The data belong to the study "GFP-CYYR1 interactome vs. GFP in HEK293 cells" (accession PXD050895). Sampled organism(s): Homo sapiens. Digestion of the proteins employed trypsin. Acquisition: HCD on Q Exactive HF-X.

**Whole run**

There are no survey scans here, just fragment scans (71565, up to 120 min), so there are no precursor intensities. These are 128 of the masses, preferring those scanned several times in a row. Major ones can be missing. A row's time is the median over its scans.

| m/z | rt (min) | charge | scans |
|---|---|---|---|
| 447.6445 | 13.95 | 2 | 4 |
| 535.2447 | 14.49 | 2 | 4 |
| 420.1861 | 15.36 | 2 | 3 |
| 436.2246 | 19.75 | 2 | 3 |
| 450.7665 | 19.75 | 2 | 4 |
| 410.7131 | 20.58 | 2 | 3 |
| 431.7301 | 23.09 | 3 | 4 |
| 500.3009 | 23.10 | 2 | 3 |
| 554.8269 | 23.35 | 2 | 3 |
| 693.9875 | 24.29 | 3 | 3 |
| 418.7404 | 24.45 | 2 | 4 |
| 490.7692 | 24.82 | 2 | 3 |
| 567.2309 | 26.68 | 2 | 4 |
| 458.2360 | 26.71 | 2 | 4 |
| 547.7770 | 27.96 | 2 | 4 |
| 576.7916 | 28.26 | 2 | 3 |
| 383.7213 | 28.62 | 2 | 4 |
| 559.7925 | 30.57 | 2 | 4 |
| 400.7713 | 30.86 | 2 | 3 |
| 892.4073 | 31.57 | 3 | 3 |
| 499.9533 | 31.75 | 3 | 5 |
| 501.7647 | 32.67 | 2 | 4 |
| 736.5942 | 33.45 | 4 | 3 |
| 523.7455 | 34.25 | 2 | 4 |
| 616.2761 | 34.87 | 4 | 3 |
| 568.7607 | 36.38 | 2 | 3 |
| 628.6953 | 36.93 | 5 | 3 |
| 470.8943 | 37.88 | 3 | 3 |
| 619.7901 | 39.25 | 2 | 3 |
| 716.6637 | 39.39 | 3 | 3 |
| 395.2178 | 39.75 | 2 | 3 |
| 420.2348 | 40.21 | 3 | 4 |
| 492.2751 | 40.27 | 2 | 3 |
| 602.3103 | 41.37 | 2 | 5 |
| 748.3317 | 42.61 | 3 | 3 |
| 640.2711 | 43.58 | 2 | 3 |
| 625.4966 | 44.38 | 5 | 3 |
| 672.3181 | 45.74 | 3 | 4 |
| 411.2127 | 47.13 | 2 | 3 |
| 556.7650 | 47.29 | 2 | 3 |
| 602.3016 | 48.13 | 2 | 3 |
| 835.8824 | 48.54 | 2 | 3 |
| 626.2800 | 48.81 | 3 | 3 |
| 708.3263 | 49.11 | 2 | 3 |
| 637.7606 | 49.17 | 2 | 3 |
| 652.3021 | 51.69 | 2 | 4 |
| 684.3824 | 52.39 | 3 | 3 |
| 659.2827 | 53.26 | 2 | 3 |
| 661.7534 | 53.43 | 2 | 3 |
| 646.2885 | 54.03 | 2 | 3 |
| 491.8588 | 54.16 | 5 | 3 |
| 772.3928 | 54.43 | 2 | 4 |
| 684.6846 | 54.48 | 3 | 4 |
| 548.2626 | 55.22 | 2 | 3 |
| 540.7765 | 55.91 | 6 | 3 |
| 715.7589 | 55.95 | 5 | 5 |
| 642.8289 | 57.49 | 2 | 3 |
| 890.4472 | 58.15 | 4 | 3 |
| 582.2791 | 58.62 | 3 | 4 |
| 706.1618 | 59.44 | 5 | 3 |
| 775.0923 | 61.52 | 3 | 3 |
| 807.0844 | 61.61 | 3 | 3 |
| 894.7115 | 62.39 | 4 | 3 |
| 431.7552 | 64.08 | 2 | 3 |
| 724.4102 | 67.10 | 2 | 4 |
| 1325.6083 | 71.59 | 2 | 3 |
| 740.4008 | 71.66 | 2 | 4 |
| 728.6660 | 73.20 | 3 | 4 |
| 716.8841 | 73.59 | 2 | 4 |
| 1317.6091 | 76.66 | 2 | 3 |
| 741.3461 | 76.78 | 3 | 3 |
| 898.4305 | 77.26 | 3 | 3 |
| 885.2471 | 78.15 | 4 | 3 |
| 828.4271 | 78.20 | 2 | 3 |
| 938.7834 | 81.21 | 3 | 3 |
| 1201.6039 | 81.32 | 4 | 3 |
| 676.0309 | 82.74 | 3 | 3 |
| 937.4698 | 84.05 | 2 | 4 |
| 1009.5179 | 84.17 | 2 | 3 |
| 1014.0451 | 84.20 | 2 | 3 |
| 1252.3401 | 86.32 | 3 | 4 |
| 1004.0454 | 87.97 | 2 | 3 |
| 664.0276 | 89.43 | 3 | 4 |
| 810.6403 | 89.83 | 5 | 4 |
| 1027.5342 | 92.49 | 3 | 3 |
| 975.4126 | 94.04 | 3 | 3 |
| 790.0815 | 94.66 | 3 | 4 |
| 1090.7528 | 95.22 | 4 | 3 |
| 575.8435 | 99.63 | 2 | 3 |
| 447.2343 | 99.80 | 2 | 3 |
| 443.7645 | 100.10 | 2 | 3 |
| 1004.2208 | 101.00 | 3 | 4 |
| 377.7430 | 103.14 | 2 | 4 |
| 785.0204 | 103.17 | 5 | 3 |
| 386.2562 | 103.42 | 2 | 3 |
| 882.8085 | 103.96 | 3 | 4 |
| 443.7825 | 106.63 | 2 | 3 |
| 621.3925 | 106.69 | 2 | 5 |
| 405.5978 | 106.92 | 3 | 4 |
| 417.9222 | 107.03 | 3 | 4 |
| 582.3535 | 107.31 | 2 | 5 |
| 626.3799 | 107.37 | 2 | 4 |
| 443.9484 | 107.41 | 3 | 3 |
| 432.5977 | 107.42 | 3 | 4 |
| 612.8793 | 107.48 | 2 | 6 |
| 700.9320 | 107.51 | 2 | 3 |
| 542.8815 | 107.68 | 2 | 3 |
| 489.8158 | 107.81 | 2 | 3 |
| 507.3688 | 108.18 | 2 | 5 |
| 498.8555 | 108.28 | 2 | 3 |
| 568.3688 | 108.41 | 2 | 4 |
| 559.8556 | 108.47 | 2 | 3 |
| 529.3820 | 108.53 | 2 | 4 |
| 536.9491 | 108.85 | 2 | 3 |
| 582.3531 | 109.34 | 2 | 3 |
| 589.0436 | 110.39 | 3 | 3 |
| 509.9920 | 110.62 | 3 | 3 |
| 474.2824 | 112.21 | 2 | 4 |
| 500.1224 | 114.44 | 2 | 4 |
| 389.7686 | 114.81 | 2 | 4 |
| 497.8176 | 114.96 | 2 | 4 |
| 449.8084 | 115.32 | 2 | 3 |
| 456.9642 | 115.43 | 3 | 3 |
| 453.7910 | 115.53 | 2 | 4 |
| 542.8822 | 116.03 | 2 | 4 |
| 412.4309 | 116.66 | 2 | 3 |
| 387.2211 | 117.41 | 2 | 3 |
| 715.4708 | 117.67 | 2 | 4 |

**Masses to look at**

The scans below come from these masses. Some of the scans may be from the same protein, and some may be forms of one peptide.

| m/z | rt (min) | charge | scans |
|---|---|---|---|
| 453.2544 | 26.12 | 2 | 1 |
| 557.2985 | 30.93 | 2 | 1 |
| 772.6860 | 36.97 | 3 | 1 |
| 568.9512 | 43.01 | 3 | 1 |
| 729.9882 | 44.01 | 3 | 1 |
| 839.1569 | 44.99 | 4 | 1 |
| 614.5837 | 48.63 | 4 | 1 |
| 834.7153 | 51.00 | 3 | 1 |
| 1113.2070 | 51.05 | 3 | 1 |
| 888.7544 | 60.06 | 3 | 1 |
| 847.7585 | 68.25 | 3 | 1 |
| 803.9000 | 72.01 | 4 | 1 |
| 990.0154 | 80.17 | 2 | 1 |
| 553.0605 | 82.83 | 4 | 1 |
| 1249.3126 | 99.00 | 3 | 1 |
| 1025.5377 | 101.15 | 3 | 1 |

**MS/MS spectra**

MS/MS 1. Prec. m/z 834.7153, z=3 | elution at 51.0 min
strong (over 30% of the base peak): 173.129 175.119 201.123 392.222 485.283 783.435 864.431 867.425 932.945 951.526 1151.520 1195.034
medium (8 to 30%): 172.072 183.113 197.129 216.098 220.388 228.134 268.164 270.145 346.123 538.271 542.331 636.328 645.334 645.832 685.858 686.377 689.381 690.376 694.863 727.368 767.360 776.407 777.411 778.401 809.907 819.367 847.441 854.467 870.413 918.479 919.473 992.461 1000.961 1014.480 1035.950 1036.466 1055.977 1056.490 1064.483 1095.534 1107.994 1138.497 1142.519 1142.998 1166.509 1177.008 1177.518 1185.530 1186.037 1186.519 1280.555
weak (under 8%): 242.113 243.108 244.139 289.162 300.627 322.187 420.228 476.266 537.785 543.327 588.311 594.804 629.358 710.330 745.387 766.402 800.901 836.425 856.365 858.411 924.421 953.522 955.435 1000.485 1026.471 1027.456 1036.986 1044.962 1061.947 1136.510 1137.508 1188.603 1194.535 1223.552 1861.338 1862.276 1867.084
Identified fragments: [(244.14, "b2 +SR"), (727.37, "b7"), (864.43, "b8 +H"), (537.79, "b10++ +PL"), (1188.60, "b11 +N"), (594.80, "b11++"), (645.33, "b12++ +T"), (694.86, "b13++ +V"), (745.39, "b14++ +T"), (809.91, "b15++ +E"), (867.43, "b16++ +D"), (932.95, "b17++ +M"), (1014.48, "b18++ +Y"), (242.11, "y3-H2O"), (636.33, "b12-H2O++"), (685.86, "b13-H2O++"), (800.90, "b15-H2O++"), (858.41, "b16-H2O++"), (924.42, "b17-NH3++"), (1055.98, "b19-H2O++"), (1056.49, "b19-NH3++"), (1185.53, "b22-NH3++"), (346.12, "internal TED"), (645.83, "b12++ M+1"), (1186.04, "b22-NH3++ M+1")]
Possible peptides: {"SRPEAVSHPLNTVTEDMYTNGSP": "90%"}
Protein: 55 kDa erythrocyte membrane protein (MPP1, Q00013)

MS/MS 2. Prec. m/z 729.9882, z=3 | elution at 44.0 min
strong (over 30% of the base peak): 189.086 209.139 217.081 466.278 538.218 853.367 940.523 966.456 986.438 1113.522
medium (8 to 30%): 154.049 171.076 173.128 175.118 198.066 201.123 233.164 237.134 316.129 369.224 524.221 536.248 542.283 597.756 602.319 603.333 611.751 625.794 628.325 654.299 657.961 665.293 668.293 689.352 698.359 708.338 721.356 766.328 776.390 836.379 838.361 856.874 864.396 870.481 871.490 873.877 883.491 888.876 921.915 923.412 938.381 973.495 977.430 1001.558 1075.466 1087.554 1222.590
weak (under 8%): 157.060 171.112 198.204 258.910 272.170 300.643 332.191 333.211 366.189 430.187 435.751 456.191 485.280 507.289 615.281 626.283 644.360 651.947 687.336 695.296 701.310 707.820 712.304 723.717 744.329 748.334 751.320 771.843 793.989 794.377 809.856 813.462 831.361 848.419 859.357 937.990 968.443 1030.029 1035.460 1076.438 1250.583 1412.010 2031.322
Identified fragments: [(175.12, "y1 +R"), (536.25, "y4 +EMT"), (665.29, "y5 +E"), (766.33, "y6 +T"), (853.37, "y7 +S"), (966.46, "y8 +I"), (1113.52, "y9 +F"), (1250.58, "y10 +H"), (625.79, "y10++"), (771.84, "y12++ +EY"), (864.40, "y14++ +GK"), (921.92, "y15++ +D"), (986.44, "y16++ +E"), (657.96, "y16+++"), (217.08, "b2 +SE"), (938.38, "b8"), (538.22, "b9++ +H"), (611.75, "b10++ +F"), (668.29, "b11++ +I"), (748.33, "y6-H2O"), (977.43, "y16-H2O++"), (189.09, "a2"), (173.13, "internal IS-CO"), (201.12, "internal IS")]
Possible peptides: {"SEEDGKEYHFISTEEMTR": "99%"}
Protein: 55 kDa erythrocyte membrane protein (MPP1, Q00013)
Another precursor seems to contribute: M(+15.99)GPAM(+15.99)GPALGAGIER [z=2] - y6 602.32, y9 883.49, y10 940.52, y11 1087.55

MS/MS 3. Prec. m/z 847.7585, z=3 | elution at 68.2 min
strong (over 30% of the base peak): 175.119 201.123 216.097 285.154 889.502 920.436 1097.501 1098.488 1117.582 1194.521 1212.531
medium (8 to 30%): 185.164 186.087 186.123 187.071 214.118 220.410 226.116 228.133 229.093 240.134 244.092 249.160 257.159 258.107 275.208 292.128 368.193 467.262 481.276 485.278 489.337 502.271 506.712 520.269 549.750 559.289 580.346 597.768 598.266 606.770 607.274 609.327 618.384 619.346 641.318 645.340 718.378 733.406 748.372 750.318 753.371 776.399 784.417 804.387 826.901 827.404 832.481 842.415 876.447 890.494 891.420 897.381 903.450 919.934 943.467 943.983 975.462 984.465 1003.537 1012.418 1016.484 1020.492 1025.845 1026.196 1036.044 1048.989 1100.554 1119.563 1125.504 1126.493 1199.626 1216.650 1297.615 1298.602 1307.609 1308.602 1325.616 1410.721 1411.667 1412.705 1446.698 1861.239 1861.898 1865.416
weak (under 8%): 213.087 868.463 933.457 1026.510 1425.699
Identified fragments: [(275.21, "y2 +KK"), (489.34, "y4 +TL"), (618.38, "y5 +E"), (733.41, "y6 +D"), (832.48, "y7 +V"), (889.50, "y8 +G"), (1003.54, "y9 +N"), (502.27, "y9++"), (1117.58, "y10 +N"), (559.29, "y10++"), (1216.65, "y11 +V"), (216.10, "b2 +SQ"), (750.32, "b6"), (897.38, "b7 +F"), (1012.42, "b8 +D"), (506.71, "b8++"), (1125.50, "b9 +L"), (1212.53, "b10 +S"), (606.77, "b10++"), (1325.62, "b11 +L"), (826.90, "b14++ +VNN"), (1100.55, "y10-NH3"), (1199.63, "y11-NH3"), (1194.52, "b10-H2O"), (597.77, "b10-H2O++"), (598.27, "b10-NH3++"), (1307.61, "b11-H2O"), (1308.60, "b11-NH3"), (1097.50, "a9"), (1297.62, "a11"), (607.27, "b10++ M+1"), (827.40, "b14++ M+1")]
Possible peptides: {"SQYAHYFDLSLVNNGVDETLKK": "99%"}
Protein: 55 kDa erythrocyte membrane protein (MPP1, Q00013)

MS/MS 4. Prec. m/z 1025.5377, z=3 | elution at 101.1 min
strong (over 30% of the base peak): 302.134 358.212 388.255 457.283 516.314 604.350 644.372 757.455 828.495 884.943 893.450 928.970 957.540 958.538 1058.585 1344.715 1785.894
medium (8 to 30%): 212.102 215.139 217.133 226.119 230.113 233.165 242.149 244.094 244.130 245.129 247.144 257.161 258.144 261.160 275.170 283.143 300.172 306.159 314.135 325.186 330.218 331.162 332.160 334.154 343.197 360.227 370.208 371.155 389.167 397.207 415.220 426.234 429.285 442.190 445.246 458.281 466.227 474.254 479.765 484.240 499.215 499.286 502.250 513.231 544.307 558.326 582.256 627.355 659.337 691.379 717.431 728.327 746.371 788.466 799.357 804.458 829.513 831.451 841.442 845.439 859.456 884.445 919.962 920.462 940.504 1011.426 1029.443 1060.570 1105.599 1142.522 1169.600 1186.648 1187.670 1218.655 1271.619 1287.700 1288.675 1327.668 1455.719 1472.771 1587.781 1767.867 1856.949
Identified fragments: [(275.17, "y2 +QK"), (388.26, "y3 +L"), (516.31, "y4 +Q"), (644.37, "y5 +Q"), (757.46, "y6 +L"), (828.50, "y7 +A"), (957.54, "y8 +E"), (1058.59, "y9 +T"), (1186.65, "y10 +Q"), (1287.70, "y11 +T"), (1344.72, "y12 +G"), (1472.77, "y13 +Q"), (1587.78, "y14 +D"), (1785.89, "y16 +PT"), (893.45, "y16++"), (1856.95, "y17 +A"), (928.97, "y17++"), (302.13, "b3 +TAE"), (415.22, "b4 +L"), (502.25, "b5 +S"), (746.37, "b7 +PF"), (859.46, "b8 +I"), (958.54, "b9 +V"), (1105.60, "b10 +F"), (257.16, "y2-H2O"), (258.14, "y2-NH3"), (499.29, "y4-NH3"), (627.36, "y5-NH3"), (1169.60, "y10-NH3"), (1327.67, "y12-NH3"), (1767.87, "y16-H2O"), (884.45, "y16-H2O++"), (884.94, "y16-NH3++"), (919.96, "y17-H2O++"), (920.46, "y17-NH3++"), (397.21, "b4-H2O"), (484.24, "b5-H2O"), (841.44, "b8-H2O"), (940.50, "b9-H2O"), (474.25, "a5"), (212.10, "internal TQ-H2O"), (217.13, "internal PF-CO"), (230.11, "internal TQ"), (233.17, "internal FI-CO"), (242.15, "internal LQ"), (244.09, "internal DQ"), (245.13, "internal PF"), (247.14, "internal VF"), (261.16, "internal FI"), (314.14, "internal PTD"), (331.16, "internal TQT"), (332.16, "internal SPF"), (358.21, "internal PFI"), (360.23, "internal FIV"), (370.21, "internal LQQ"), (442.19, "internal PTDQ"), (445.25, "internal LSPF"), (457.28, "internal PFIV"), (499.22, "internal PTDQG"), (604.35, "internal PFIVF"), (717.43, "internal PFIVFI")]
Possible peptides: {"TAELSPFIVFIAPTDQGTQTEALQQLQK": "99%"}
Protein: 55 kDa erythrocyte membrane protein (MPP1, Q00013)

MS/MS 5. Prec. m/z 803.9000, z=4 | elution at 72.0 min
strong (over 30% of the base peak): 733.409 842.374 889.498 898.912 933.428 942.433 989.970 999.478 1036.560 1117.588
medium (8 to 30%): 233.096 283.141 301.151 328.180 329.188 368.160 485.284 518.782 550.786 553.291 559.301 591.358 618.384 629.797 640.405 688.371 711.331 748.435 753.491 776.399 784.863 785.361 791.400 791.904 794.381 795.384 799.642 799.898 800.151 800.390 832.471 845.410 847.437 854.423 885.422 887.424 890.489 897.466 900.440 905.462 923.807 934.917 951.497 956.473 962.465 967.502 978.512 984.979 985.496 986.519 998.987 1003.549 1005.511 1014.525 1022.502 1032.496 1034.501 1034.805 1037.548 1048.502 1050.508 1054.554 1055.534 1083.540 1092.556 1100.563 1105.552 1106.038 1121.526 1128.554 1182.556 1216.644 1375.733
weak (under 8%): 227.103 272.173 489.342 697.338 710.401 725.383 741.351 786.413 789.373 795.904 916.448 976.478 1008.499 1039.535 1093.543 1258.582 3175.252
Against scan 3, this peptide measures about 671.32 Da heavier. The peaks in common include that scan's y5, y6, y7, y8, y9, y10, y10++ and y11. Moved by the same mass, divided by the ion's charge: that scan's b2 to 887.42 (b8 here), b8++ to 842.37 (b14++ here), b10++ to 942.43 (b16++ here).
Identified fragments: [(489.34, "y4"), (618.38, "y5 +E"), (733.41, "y6 +D"), (832.47, "y7 +V"), (889.50, "y8 +G"), (1003.55, "y9 +N"), (1117.59, "y10 +N"), (559.30, "y10++"), (1216.64, "y11 +V"), (887.42, "b8"), (1121.53, "b10 +YA"), (1258.58, "b11 +H"), (629.80, "b11++"), (711.33, "b12++ +Y"), (784.86, "b13++ +F"), (842.37, "b14++ +D"), (898.91, "b15++ +L"), (942.43, "b16++ +S"), (998.99, "b17++ +L"), (1048.50, "b18++ +V"), (794.38, "b21+++ +NNG"), (986.52, "y9-NH3"), (1100.56, "y10-NH3"), (550.79, "y10-NH3++"), (1037.55, "y18-H2O++"), (741.35, "b7-H2O"), (933.43, "b16-H2O++"), (989.97, "b17-H2O++"), (1182.56, "b21-NH3++"), (799.64, "p-NH3++++"), (485.28, "internal IRSQ"), (785.36, "b13++ M+1"), (799.90, "p-NH3++++ M+1"), (800.15, "p-NH3++++ M+2")]
Possible peptides: {"DSEAIRSQYAHYFDLSLVNNGVDETLKK": "99%"}
Protein: 55 kDa erythrocyte membrane protein (MPP1, Q00013)

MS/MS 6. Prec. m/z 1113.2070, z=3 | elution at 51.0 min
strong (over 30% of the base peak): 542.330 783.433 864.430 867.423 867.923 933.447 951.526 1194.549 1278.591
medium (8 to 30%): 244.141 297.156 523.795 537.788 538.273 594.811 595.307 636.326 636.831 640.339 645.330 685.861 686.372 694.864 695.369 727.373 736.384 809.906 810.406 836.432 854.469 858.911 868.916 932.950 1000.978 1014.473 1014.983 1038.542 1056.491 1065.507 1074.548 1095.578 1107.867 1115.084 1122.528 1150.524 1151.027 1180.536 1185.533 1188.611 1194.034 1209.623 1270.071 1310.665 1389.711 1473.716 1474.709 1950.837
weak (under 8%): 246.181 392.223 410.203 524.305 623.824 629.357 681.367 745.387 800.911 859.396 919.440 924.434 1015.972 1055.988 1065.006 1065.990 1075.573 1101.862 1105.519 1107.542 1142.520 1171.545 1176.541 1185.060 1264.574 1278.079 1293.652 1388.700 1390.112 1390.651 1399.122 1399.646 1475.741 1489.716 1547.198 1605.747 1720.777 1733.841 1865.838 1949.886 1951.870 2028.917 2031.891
Relative to scan 1, this peptide measures about 835.48 Da heavier. Shared peaks include that scan's b11++, b12++, b13++, b14++, b15++, b16++, b17++ and b18++.
Identified fragments: [(246.18, "y2 +VK"), (542.33, "y5 +PAQ"), (629.36, "y6 +S"), (686.37, "y7 +G"), (783.43, "y8 +P"), (392.22, "y8++"), (854.47, "y9 +A"), (951.53, "y10 +P"), (1038.54, "y11 +S"), (1095.58, "y12 +G"), (1209.62, "y13 +N"), (1310.67, "y14 +T"), (1473.72, "y15 +Y"), (1949.89, "y19"), (244.14, "b2 +SR"), (640.34, "b6"), (727.37, "b7 +S"), (864.43, "b8 +H"), (1074.55, "b10 +PL"), (537.79, "b10++"), (1188.61, "b11 +N"), (594.81, "b11++"), (645.33, "b12++ +T"), (694.86, "b13++ +V"), (745.39, "b14++ +T"), (809.91, "b15++ +E"), (1733.84, "b16 +D"), (867.42, "b16++"), (932.95, "b17++ +M"), (1014.47, "b18++ +Y"), (1065.01, "b19++ +T"), (1150.52, "b21++ +NG"), (1194.03, "b22++ +S"), (1278.08, "b24++ +PA"), (1293.65, "y14-NH3"), (1015.97, "y20-H2O++"), (1180.54, "y23-NH3++"), (1390.65, "y27-NH3++"), (636.33, "b12-H2O++"), (636.83, "b12-NH3++"), (685.86, "b13-H2O++"), (736.38, "b14-H2O++"), (800.91, "b15-H2O++"), (858.91, "b16-NH3++"), (924.43, "b17-NH3++"), (1055.99, "b19-H2O++"), (1056.49, "b19-NH3++"), (1185.06, "b22-H2O++"), (1185.53, "b22-NH3++"), (1390.11, "b27-NH3++"), (836.43, "a8"), (1107.54, "p-NH3+++"), (297.16, "internal PAQ"), (410.20, "internal PAPGS"), (695.37, "b13++ M+1"), (810.41, "b15++ M+1"), (867.92, "b16++ M+1"), (933.45, "b17++ M+1"), (1014.98, "b18++ M+1"), (1065.51, "b19++ M+1"), (1107.87, "p-NH3+++ M+1"), (1151.03, "b21++ M+1"), (1474.71, "y15 M+1")]
Possible peptides: {"SRPEAVSHPLNTVTEDMYTNGSPAPGSPAQVK": "99%"}
Protein: 55 kDa erythrocyte membrane protein (MPP1, Q00013)

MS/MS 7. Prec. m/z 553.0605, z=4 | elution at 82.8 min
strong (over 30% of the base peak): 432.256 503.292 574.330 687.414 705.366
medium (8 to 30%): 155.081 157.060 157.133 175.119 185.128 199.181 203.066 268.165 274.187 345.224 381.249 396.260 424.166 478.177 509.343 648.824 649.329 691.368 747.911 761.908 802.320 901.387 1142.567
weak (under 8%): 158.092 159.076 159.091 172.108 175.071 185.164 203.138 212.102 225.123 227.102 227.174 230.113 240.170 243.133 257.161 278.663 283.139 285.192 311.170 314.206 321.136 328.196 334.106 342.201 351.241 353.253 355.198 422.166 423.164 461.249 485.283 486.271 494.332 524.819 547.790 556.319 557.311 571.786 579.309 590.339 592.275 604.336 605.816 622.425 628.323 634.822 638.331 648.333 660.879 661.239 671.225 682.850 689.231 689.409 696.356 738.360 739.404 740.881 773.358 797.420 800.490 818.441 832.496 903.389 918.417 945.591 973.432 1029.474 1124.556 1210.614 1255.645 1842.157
Identified fragments: [(175.12, "y1 +R"), (274.19, "y2 +V"), (345.22, "y3 +A"), (432.26, "y4 +S"), (503.29, "y5 +A"), (574.33, "y6 +A"), (687.41, "y7 +I"), (800.49, "y8 +I"), (203.07, "b2 +SD"), (334.11, "b3 +M"), (689.23, "b6 +MSH"), (802.32, "b7 +L"), (901.39, "b8 +V"), (1029.47, "b9 +K"), (1142.57, "b10 +I"), (571.79, "b10++"), (648.82, "b12++ +PG"), (705.37, "b13++ +I"), (761.91, "b14++ +I"), (158.09, "y1-NH3"), (257.16, "y2-NH3"), (328.20, "y3-NH3"), (485.28, "y5-H2O"), (486.27, "y5-NH3"), (556.32, "y6-H2O"), (278.66, "y6-H2O++"), (671.23, "b6-H2O"), (1124.56, "b10-H2O"), (696.36, "b13-H2O++"), (175.07, "a2"), (661.24, "a6"), (155.08, "internal PG"), (157.13, "internal IA-CO"), (159.08, "internal AS"), (185.13, "internal IA"), (199.18, "internal II-CO"), (212.10, "internal AAS-H2O"), (227.17, "internal II"), (230.11, "internal AAS"), (268.17, "internal IPG"), (381.25, "internal IPGI"), (396.26, "internal KIPG"), (494.33, "internal PGIII"), (649.33, "b12++ M+1")]
Possible peptides: {"SDMMSHLVKIPGIIIAASAVR": "99%"}
Protein: DNA replication licensing factor MCM5 (MCM5, P33992)

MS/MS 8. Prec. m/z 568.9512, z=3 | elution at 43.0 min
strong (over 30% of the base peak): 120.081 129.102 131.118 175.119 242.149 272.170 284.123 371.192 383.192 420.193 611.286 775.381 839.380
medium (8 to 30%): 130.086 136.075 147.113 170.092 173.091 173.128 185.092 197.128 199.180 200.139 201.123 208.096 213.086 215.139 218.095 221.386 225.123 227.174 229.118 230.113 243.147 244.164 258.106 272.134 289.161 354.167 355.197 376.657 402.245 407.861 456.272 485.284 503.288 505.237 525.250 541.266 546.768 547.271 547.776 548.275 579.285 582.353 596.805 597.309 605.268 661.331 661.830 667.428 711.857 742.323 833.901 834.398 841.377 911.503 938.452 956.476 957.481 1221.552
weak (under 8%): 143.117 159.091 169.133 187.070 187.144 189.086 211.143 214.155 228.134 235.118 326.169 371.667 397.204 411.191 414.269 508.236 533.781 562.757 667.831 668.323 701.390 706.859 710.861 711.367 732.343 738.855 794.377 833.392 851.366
Identified fragments: [(175.12, "y1 +R"), (272.17, "y2 +P"), (605.27, "y5 +GEM(+15.99)"), (742.32, "y6 +H"), (371.67, "y6++"), (839.38, "y7 +P"), (420.19, "y7++"), (938.45, "y8 +V"), (562.76, "y10++ +DA"), (1221.55, "y11 +P"), (611.29, "y11++"), (667.83, "y12++ +L"), (732.34, "y13++ +E"), (242.15, "b2 +LQ"), (371.19, "b3 +E"), (775.38, "y7-CH4SO"), (411.19, "y7-H2O++"), (579.29, "y11-CH4SO++"), (225.12, "b2-NH3"), (354.17, "b3-NH3"), (214.16, "a2"), (284.12, "internal PDA"), (326.17, "internal LPD"), (383.19, "internal PDAV"), (397.20, "internal LPDA")]
Possible peptides: {"LQELPDAVPHGEM(+15.99)PR": "99%"}
Protein: DNA replication licensing factor MCM5 (MCM5, P33992)

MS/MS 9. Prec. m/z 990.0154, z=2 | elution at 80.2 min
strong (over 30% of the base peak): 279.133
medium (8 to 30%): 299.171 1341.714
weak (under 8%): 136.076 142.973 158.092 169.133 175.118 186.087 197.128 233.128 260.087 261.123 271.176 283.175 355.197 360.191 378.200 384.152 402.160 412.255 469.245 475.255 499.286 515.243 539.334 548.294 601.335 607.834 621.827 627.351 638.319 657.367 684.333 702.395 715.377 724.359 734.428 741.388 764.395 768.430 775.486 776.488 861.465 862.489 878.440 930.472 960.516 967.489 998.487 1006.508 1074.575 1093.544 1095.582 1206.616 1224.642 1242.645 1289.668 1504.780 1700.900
Identified fragments: [(279.13, "y2 +PY"), (378.20, "y3 +V"), (475.26, "y4 +P"), (638.32, "y5 +Y"), (186.09, "b2 +NA"), (299.17, "b3 +L"), (412.26, "b4 +L"), (499.29, "b5 +S"), (627.35, "b6 +Q"), (741.39, "b7 +N"), (967.49, "b9 +PE"), (1095.58, "b10 +K"), (548.29, "b10++"), (1242.65, "b11 +F"), (621.83, "b11++"), (1341.71, "b12 +V"), (1504.78, "b13 +Y"), (1700.90, "b15 +PV"), (261.12, "y2-H2O"), (360.19, "y3-H2O"), (724.36, "b7-NH3"), (1224.64, "b11-H2O"), (158.09, "a2"), (271.18, "a3"), (169.13, "internal PV-CO"), (197.13, "internal PV"), (355.20, "internal PEK"), (601.34, "internal PEKFV"), (764.40, "internal PEKFVY"), (136.08, "immonium Y")]
Possible peptides: {"NALLSQNPEKFVYPVPY": "99%"}
Protein: 55 kDa erythrocyte membrane protein (MPP1, Q00013)

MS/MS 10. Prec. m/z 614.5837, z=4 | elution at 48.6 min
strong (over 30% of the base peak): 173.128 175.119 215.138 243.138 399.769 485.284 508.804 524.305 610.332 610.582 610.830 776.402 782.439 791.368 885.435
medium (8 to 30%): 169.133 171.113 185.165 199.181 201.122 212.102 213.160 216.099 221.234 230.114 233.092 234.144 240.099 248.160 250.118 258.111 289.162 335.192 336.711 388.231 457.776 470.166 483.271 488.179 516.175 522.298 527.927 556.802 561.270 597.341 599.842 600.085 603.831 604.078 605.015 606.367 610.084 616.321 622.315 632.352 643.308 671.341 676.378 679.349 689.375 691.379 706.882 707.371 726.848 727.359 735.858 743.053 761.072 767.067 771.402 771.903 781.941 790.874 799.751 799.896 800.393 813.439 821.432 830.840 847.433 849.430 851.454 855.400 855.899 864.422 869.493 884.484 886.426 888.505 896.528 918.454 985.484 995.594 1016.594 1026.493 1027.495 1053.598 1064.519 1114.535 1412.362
Identified fragments: no ion series assigned
Possible peptides: no reliable match

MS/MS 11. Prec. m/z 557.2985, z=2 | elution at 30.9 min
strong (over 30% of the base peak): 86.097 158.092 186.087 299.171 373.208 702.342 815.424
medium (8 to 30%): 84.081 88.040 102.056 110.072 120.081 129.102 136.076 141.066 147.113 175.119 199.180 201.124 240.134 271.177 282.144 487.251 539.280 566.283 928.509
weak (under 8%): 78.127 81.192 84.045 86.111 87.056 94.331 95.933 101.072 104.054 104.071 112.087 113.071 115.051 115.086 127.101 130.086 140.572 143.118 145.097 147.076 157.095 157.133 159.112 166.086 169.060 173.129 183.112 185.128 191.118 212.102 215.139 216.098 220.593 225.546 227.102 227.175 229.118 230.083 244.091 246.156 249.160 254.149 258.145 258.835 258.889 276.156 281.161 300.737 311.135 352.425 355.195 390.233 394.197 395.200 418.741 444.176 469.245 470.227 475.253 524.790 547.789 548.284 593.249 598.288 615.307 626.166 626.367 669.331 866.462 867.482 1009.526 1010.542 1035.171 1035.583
Identified fragments: [(147.11, "y1 +K"), (276.16, "y2 +E"), (373.21, "y3 +P"), (487.25, "y4 +N"), (615.31, "y5 +Q"), (702.34, "y6 +S"), (815.42, "y7 +L"), (928.51, "y8 +L"), (186.09, "b2 +NA"), (299.17, "b3 +L"), (129.10, "y1-H2O"), (130.09, "y1-NH3"), (258.15, "y2-H2O"), (355.20, "y3-H2O"), (469.25, "y4-H2O"), (470.23, "y4-NH3"), (598.29, "y5-NH3"), (169.06, "b2-NH3"), (281.16, "b3-H2O"), (282.14, "b3-NH3"), (87.06, "a1"), (158.09, "a2"), (271.18, "a3"), (157.13, "internal AL-CO"), (173.13, "internal LS-CO"), (183.11, "internal LS-H2O"), (185.13, "internal AL"), (199.18, "internal LL-CO"), (201.12, "internal LS"), (212.10, "internal NP"), (216.10, "internal SQ"), (227.10, "internal PE"), (227.18, "internal LL"), (84.05, "immonium E-H2O"), (84.08, "immonium K-NH3"), (86.10, "immonium L/I"), (101.07, "immonium Q"), (102.06, "immonium E")]
Possible peptides: {"NALLSQNPEK": "99%"}
Protein: 55 kDa erythrocyte membrane protein (MPP1, Q00013)

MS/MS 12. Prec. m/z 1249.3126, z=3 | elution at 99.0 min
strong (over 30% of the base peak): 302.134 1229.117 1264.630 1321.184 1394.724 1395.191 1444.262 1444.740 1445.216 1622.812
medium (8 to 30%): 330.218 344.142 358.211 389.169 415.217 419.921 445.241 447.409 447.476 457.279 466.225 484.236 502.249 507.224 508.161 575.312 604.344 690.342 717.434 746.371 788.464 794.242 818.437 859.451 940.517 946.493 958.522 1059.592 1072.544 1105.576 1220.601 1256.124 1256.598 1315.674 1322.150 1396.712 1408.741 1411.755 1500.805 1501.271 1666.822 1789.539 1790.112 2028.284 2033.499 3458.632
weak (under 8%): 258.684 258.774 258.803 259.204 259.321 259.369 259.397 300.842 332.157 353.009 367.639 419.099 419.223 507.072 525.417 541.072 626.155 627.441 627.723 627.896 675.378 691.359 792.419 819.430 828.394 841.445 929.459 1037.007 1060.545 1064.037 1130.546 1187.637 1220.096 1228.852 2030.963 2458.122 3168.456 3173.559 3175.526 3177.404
Relative to scan 4, this peptide measures about 671.32 Da heavier. The peaks in common include that scan's b3, b4, b5, b7, b8, b9 and b10. Moved by the same mass, divided by the ion's charge: that scan's y2 to 946.49 (y8 here), y3 to 1059.59 (y9 here), y4 to 1187.64 (y10 here), y5 to 1315.67 (y11 here), y16++ to 1229.12 (y22++ here).
Identified fragments: [(575.31, "y5"), (690.34, "y6 +D"), (818.44, "y7 +K"), (946.49, "y8 +Q"), (1059.59, "y9 +L"), (1187.64, "y10 +Q"), (1315.67, "y11 +Q"), (1072.54, "y19++"), (1229.12, "y22++ +PTD"), (1264.63, "y23++ +A"), (1321.18, "y24++ +I"), (1394.72, "y25++ +F"), (1444.26, "y26++ +V"), (1500.81, "y27++ +I"), (302.13, "b3 +TAE"), (415.22, "b4 +L"), (502.25, "b5 +S"), (746.37, "b7 +PF"), (859.45, "b8 +I"), (958.52, "b9 +V"), (1105.58, "b10 +F"), (929.46, "y8-NH3"), (1411.76, "y12-NH3"), (1064.04, "y19-NH3++"), (1220.10, "y22-H2O++"), (1220.60, "y22-NH3++"), (1256.12, "y23-NH3++"), (484.24, "b5-H2O"), (841.45, "b8-H2O"), (940.52, "b9-H2O"), (358.21, "internal PFI"), (445.24, "internal LSPF"), (457.28, "internal PFIV"), (717.43, "internal PFIVFI")]
Possible peptides: {"TAELSPFIVFIAPTDQGTQTEALQQLQKDSEAIR": "99%"}
Protein: 55 kDa erythrocyte membrane protein (MPP1, Q00013)

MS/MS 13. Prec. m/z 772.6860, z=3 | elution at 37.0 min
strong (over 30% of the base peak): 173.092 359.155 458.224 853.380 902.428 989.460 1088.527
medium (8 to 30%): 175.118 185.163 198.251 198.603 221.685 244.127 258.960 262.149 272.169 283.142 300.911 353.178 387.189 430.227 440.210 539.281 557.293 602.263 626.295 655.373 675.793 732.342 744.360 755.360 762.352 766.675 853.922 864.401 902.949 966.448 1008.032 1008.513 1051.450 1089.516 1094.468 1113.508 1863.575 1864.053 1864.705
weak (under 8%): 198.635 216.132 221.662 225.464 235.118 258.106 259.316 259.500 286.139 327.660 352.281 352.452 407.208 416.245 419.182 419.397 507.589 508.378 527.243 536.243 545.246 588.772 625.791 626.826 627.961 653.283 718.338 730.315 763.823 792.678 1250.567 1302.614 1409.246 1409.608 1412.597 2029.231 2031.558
Relative to scan 2, the neutral mass is about 128.09 Da heavier. The peaks in common include that scan's y1, y4, y7, y8, y9, y10, y10++ and y14++. Shifted by that mass, divided by the ion's charge: scan 2's b9++ to 602.26 (b10++ here), b10++ to 675.79 (b11++ here), b11++ to 732.34 (b12++ here).
Identified fragments: [(175.12, "y1 +R"), (407.21, "y3 +MT"), (536.24, "y4 +E"), (853.38, "y7 +STE"), (966.45, "y8 +I"), (1113.51, "y9 +F"), (1250.57, "y10 +H"), (625.79, "y10++"), (864.40, "y14++"), (1094.47, "y18++"), (216.13, "b2 +KS"), (173.09, "b3++ +E"), (602.26, "b10++"), (675.79, "b11++ +F"), (732.34, "b12++ +I"), (766.68, "p-H2O+++")]
Possible peptides: {"KSEEDGKEYHFISTEEMTR": "99%"}
Protein: 55 kDa erythrocyte membrane protein (MPP1, Q00013)
Another precursor seems to contribute: TAADVVSPGANSVDSR [z=2] - b3 244.13, y2 262.15, b4 359.16, b5 458.22, y9 902.43, y10 989.46, y11 1088.53, y13 1302.61

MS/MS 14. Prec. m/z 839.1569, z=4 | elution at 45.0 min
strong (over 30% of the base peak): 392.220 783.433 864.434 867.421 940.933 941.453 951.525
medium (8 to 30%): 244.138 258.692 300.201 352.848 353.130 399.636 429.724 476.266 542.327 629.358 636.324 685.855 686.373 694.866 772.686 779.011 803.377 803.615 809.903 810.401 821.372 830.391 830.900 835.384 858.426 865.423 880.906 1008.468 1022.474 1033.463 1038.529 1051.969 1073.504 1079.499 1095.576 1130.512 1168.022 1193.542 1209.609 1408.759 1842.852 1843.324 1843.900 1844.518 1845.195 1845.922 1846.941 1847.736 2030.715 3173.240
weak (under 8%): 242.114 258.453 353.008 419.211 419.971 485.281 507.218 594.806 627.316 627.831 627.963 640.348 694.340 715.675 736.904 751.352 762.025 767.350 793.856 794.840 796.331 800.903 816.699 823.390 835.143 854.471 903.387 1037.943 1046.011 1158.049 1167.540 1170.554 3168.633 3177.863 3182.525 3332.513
Relative to scan 6, this peptide measures about 16.00 Da heavier. Shared peaks include scan 6's y6, y7, y8, y8++, y9, y10, y12 and y13. Moved by the same mass, divided by the ion's charge: that scan's b17++ to 940.93, b18++ to 1022.47.
Identified fragments: [(542.33, "y5"), (629.36, "y6 +S"), (686.37, "y7 +G"), (783.43, "y8 +P"), (392.22, "y8++"), (854.47, "y9 +A"), (951.53, "y10 +P"), (476.27, "y10++"), (1095.58, "y12 +GS"), (1209.61, "y13 +N"), (244.14, "b2 +SR"), (640.35, "b6"), (864.43, "b8 +SH"), (594.81, "b11++ +PLN"), (694.87, "b13++ +TV"), (809.90, "b15++ +TE"), (867.42, "b16++ +D"), (940.93, "b17++ +M(+15.99)"), (1022.47, "b18++ +Y"), (715.68, "b19+++ +T"), (772.69, "b21+++ +NG"), (636.32, "b12-H2O++"), (685.86, "b13-H2O++"), (800.90, "b15-H2O++"), (858.43, "b16-H2O++"), (1193.54, "b22-NH3++"), (242.11, "internal GSP"), (810.40, "b15++ M+1")]
Possible peptides: {"SRPEAVSHPLNTVTEDM(+15.99)YTNGSPAPGSPAQVK": "99%"}
Protein: 55 kDa erythrocyte membrane protein (MPP1, Q00013)

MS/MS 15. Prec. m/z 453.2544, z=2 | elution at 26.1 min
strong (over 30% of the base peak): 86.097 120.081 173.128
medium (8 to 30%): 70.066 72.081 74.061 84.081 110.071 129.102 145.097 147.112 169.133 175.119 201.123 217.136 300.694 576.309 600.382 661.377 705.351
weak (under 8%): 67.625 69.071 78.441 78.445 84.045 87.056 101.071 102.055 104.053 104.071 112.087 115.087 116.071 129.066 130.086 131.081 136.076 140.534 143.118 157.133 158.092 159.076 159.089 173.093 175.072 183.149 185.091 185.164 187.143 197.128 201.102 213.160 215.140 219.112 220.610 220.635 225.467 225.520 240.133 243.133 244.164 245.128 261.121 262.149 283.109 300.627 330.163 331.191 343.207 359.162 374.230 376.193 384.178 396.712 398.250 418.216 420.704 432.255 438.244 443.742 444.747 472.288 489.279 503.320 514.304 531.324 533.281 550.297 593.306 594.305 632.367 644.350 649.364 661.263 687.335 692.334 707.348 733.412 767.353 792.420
Identified fragments: [(175.12, "y1 +R"), (262.15, "y2 +S"), (432.26, "y4 +GI"), (531.32, "y5 +V"), (632.37, "y6 +T"), (733.41, "y7 +T"), (173.09, "b2 +TA"), (644.35, "b7"), (158.09, "y1-NH3"), (245.13, "y2-NH3"), (514.30, "y5-NH3"), (74.06, "a1"), (145.10, "a2"), (444.75, "p-NH3++"), (72.08, "immonium V"), (86.10, "immonium L/I"), (112.09, "immonium R-NH3")]
Possible peptides: {"TATTVGISR": "80%", "another sequence or form": "20%"}
Protein: DNA polymerase subunit gamma-1 (POLG, P54098), if the peptide is right
Another precursor seems to contribute: SLESINSR [z=2] - b2 201.12, b3 330.16, y3 376.19, y4 489.28, y5 576.31, y6 705.35

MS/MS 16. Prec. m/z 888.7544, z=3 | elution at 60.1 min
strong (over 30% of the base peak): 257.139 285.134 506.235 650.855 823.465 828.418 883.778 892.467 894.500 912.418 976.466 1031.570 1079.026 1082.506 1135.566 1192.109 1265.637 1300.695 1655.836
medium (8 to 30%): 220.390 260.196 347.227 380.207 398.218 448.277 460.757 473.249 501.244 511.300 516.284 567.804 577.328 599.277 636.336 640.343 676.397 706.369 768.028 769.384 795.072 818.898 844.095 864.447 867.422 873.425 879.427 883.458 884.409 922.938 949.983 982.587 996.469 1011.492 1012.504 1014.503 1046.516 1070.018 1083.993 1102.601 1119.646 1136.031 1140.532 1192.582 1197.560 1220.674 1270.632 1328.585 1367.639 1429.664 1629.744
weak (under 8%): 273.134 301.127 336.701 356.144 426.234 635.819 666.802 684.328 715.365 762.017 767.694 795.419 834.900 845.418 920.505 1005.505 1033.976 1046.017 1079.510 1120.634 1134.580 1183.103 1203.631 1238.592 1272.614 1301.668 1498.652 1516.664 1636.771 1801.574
Identified fragments: [(336.70, "y5++"), (920.51, "y7 +FT"), (460.76, "y7++"), (567.80, "y9++ +VD"), (834.90, "y14++"), (976.47, "y17++ +GPE"), (1033.98, "y18++ +D"), (1082.51, "y19++ +P"), (767.69, "y20+++ +H"), (501.24, "b4"), (473.25, "a4"), (768.03, "y20+++ M+1")]
Possible peptides: {"VTYHPDGPEGQAYDVDFTPPFRR": "90%"}
Protein: Lysine--tRNA ligase (KARS1, Q15046)

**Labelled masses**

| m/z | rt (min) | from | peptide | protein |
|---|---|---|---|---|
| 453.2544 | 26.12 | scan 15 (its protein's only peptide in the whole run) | TATTVGISR (uncertain) | POLG, if the peptide is right (rests on one peptide) |
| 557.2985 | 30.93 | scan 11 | NALLSQNPEK | MPP1 |
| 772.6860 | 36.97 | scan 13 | KSEEDGKEYHFISTEEMTR | MPP1 |
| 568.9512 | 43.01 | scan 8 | LQELPDAVPHGEM(+15.99)PR | MCM5 |
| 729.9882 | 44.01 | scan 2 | SEEDGKEYHFISTEEMTR | MPP1 |
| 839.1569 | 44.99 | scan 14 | SRPEAVSHPLNTVTEDM(+15.99)YTNGSPAPGSPAQVK | MPP1 |
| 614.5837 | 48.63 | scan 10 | not assigned | - |
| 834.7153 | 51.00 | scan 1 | SRPEAVSHPLNTVTEDMYTNGSP | MPP1 |
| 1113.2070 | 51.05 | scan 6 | SRPEAVSHPLNTVTEDMYTNGSPAPGSPAQVK | MPP1 |
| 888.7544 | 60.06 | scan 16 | VTYHPDGPEGQAYDVDFTPPFRR | KARS1 |
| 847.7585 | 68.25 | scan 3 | SQYAHYFDLSLVNNGVDETLKK | MPP1 |
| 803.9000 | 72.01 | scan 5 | DSEAIRSQYAHYFDLSLVNNGVDETLKK | MPP1 |
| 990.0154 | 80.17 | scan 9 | NALLSQNPEKFVYPVPY | MPP1 |
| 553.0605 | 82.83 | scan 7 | SDMMSHLVKIPGIIIAASAVR | MCM5 |
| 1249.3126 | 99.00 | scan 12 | TAELSPFIVFIAPTDQGTQTEALQQLQKDSEAIR | MPP1 |
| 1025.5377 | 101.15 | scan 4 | TAELSPFIVFIAPTDQGTQTEALQQLQK | MPP1 |

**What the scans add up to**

- Scans 1, 2, 3, 4, 5, 6, 9, 11, 12, 13 and 14: 10 peptides of 55 kDa erythrocyte membrane protein (MPP1, Q00013). These scans cover residues 31-62, 300-316, 323-341 and 390-445 of its 466 residues.
- Scans 7 and 8: 2 peptides of DNA replication licensing factor MCM5 (MCM5, P33992). These scans cover residues 142-162 and 229-243 of its 734 residues.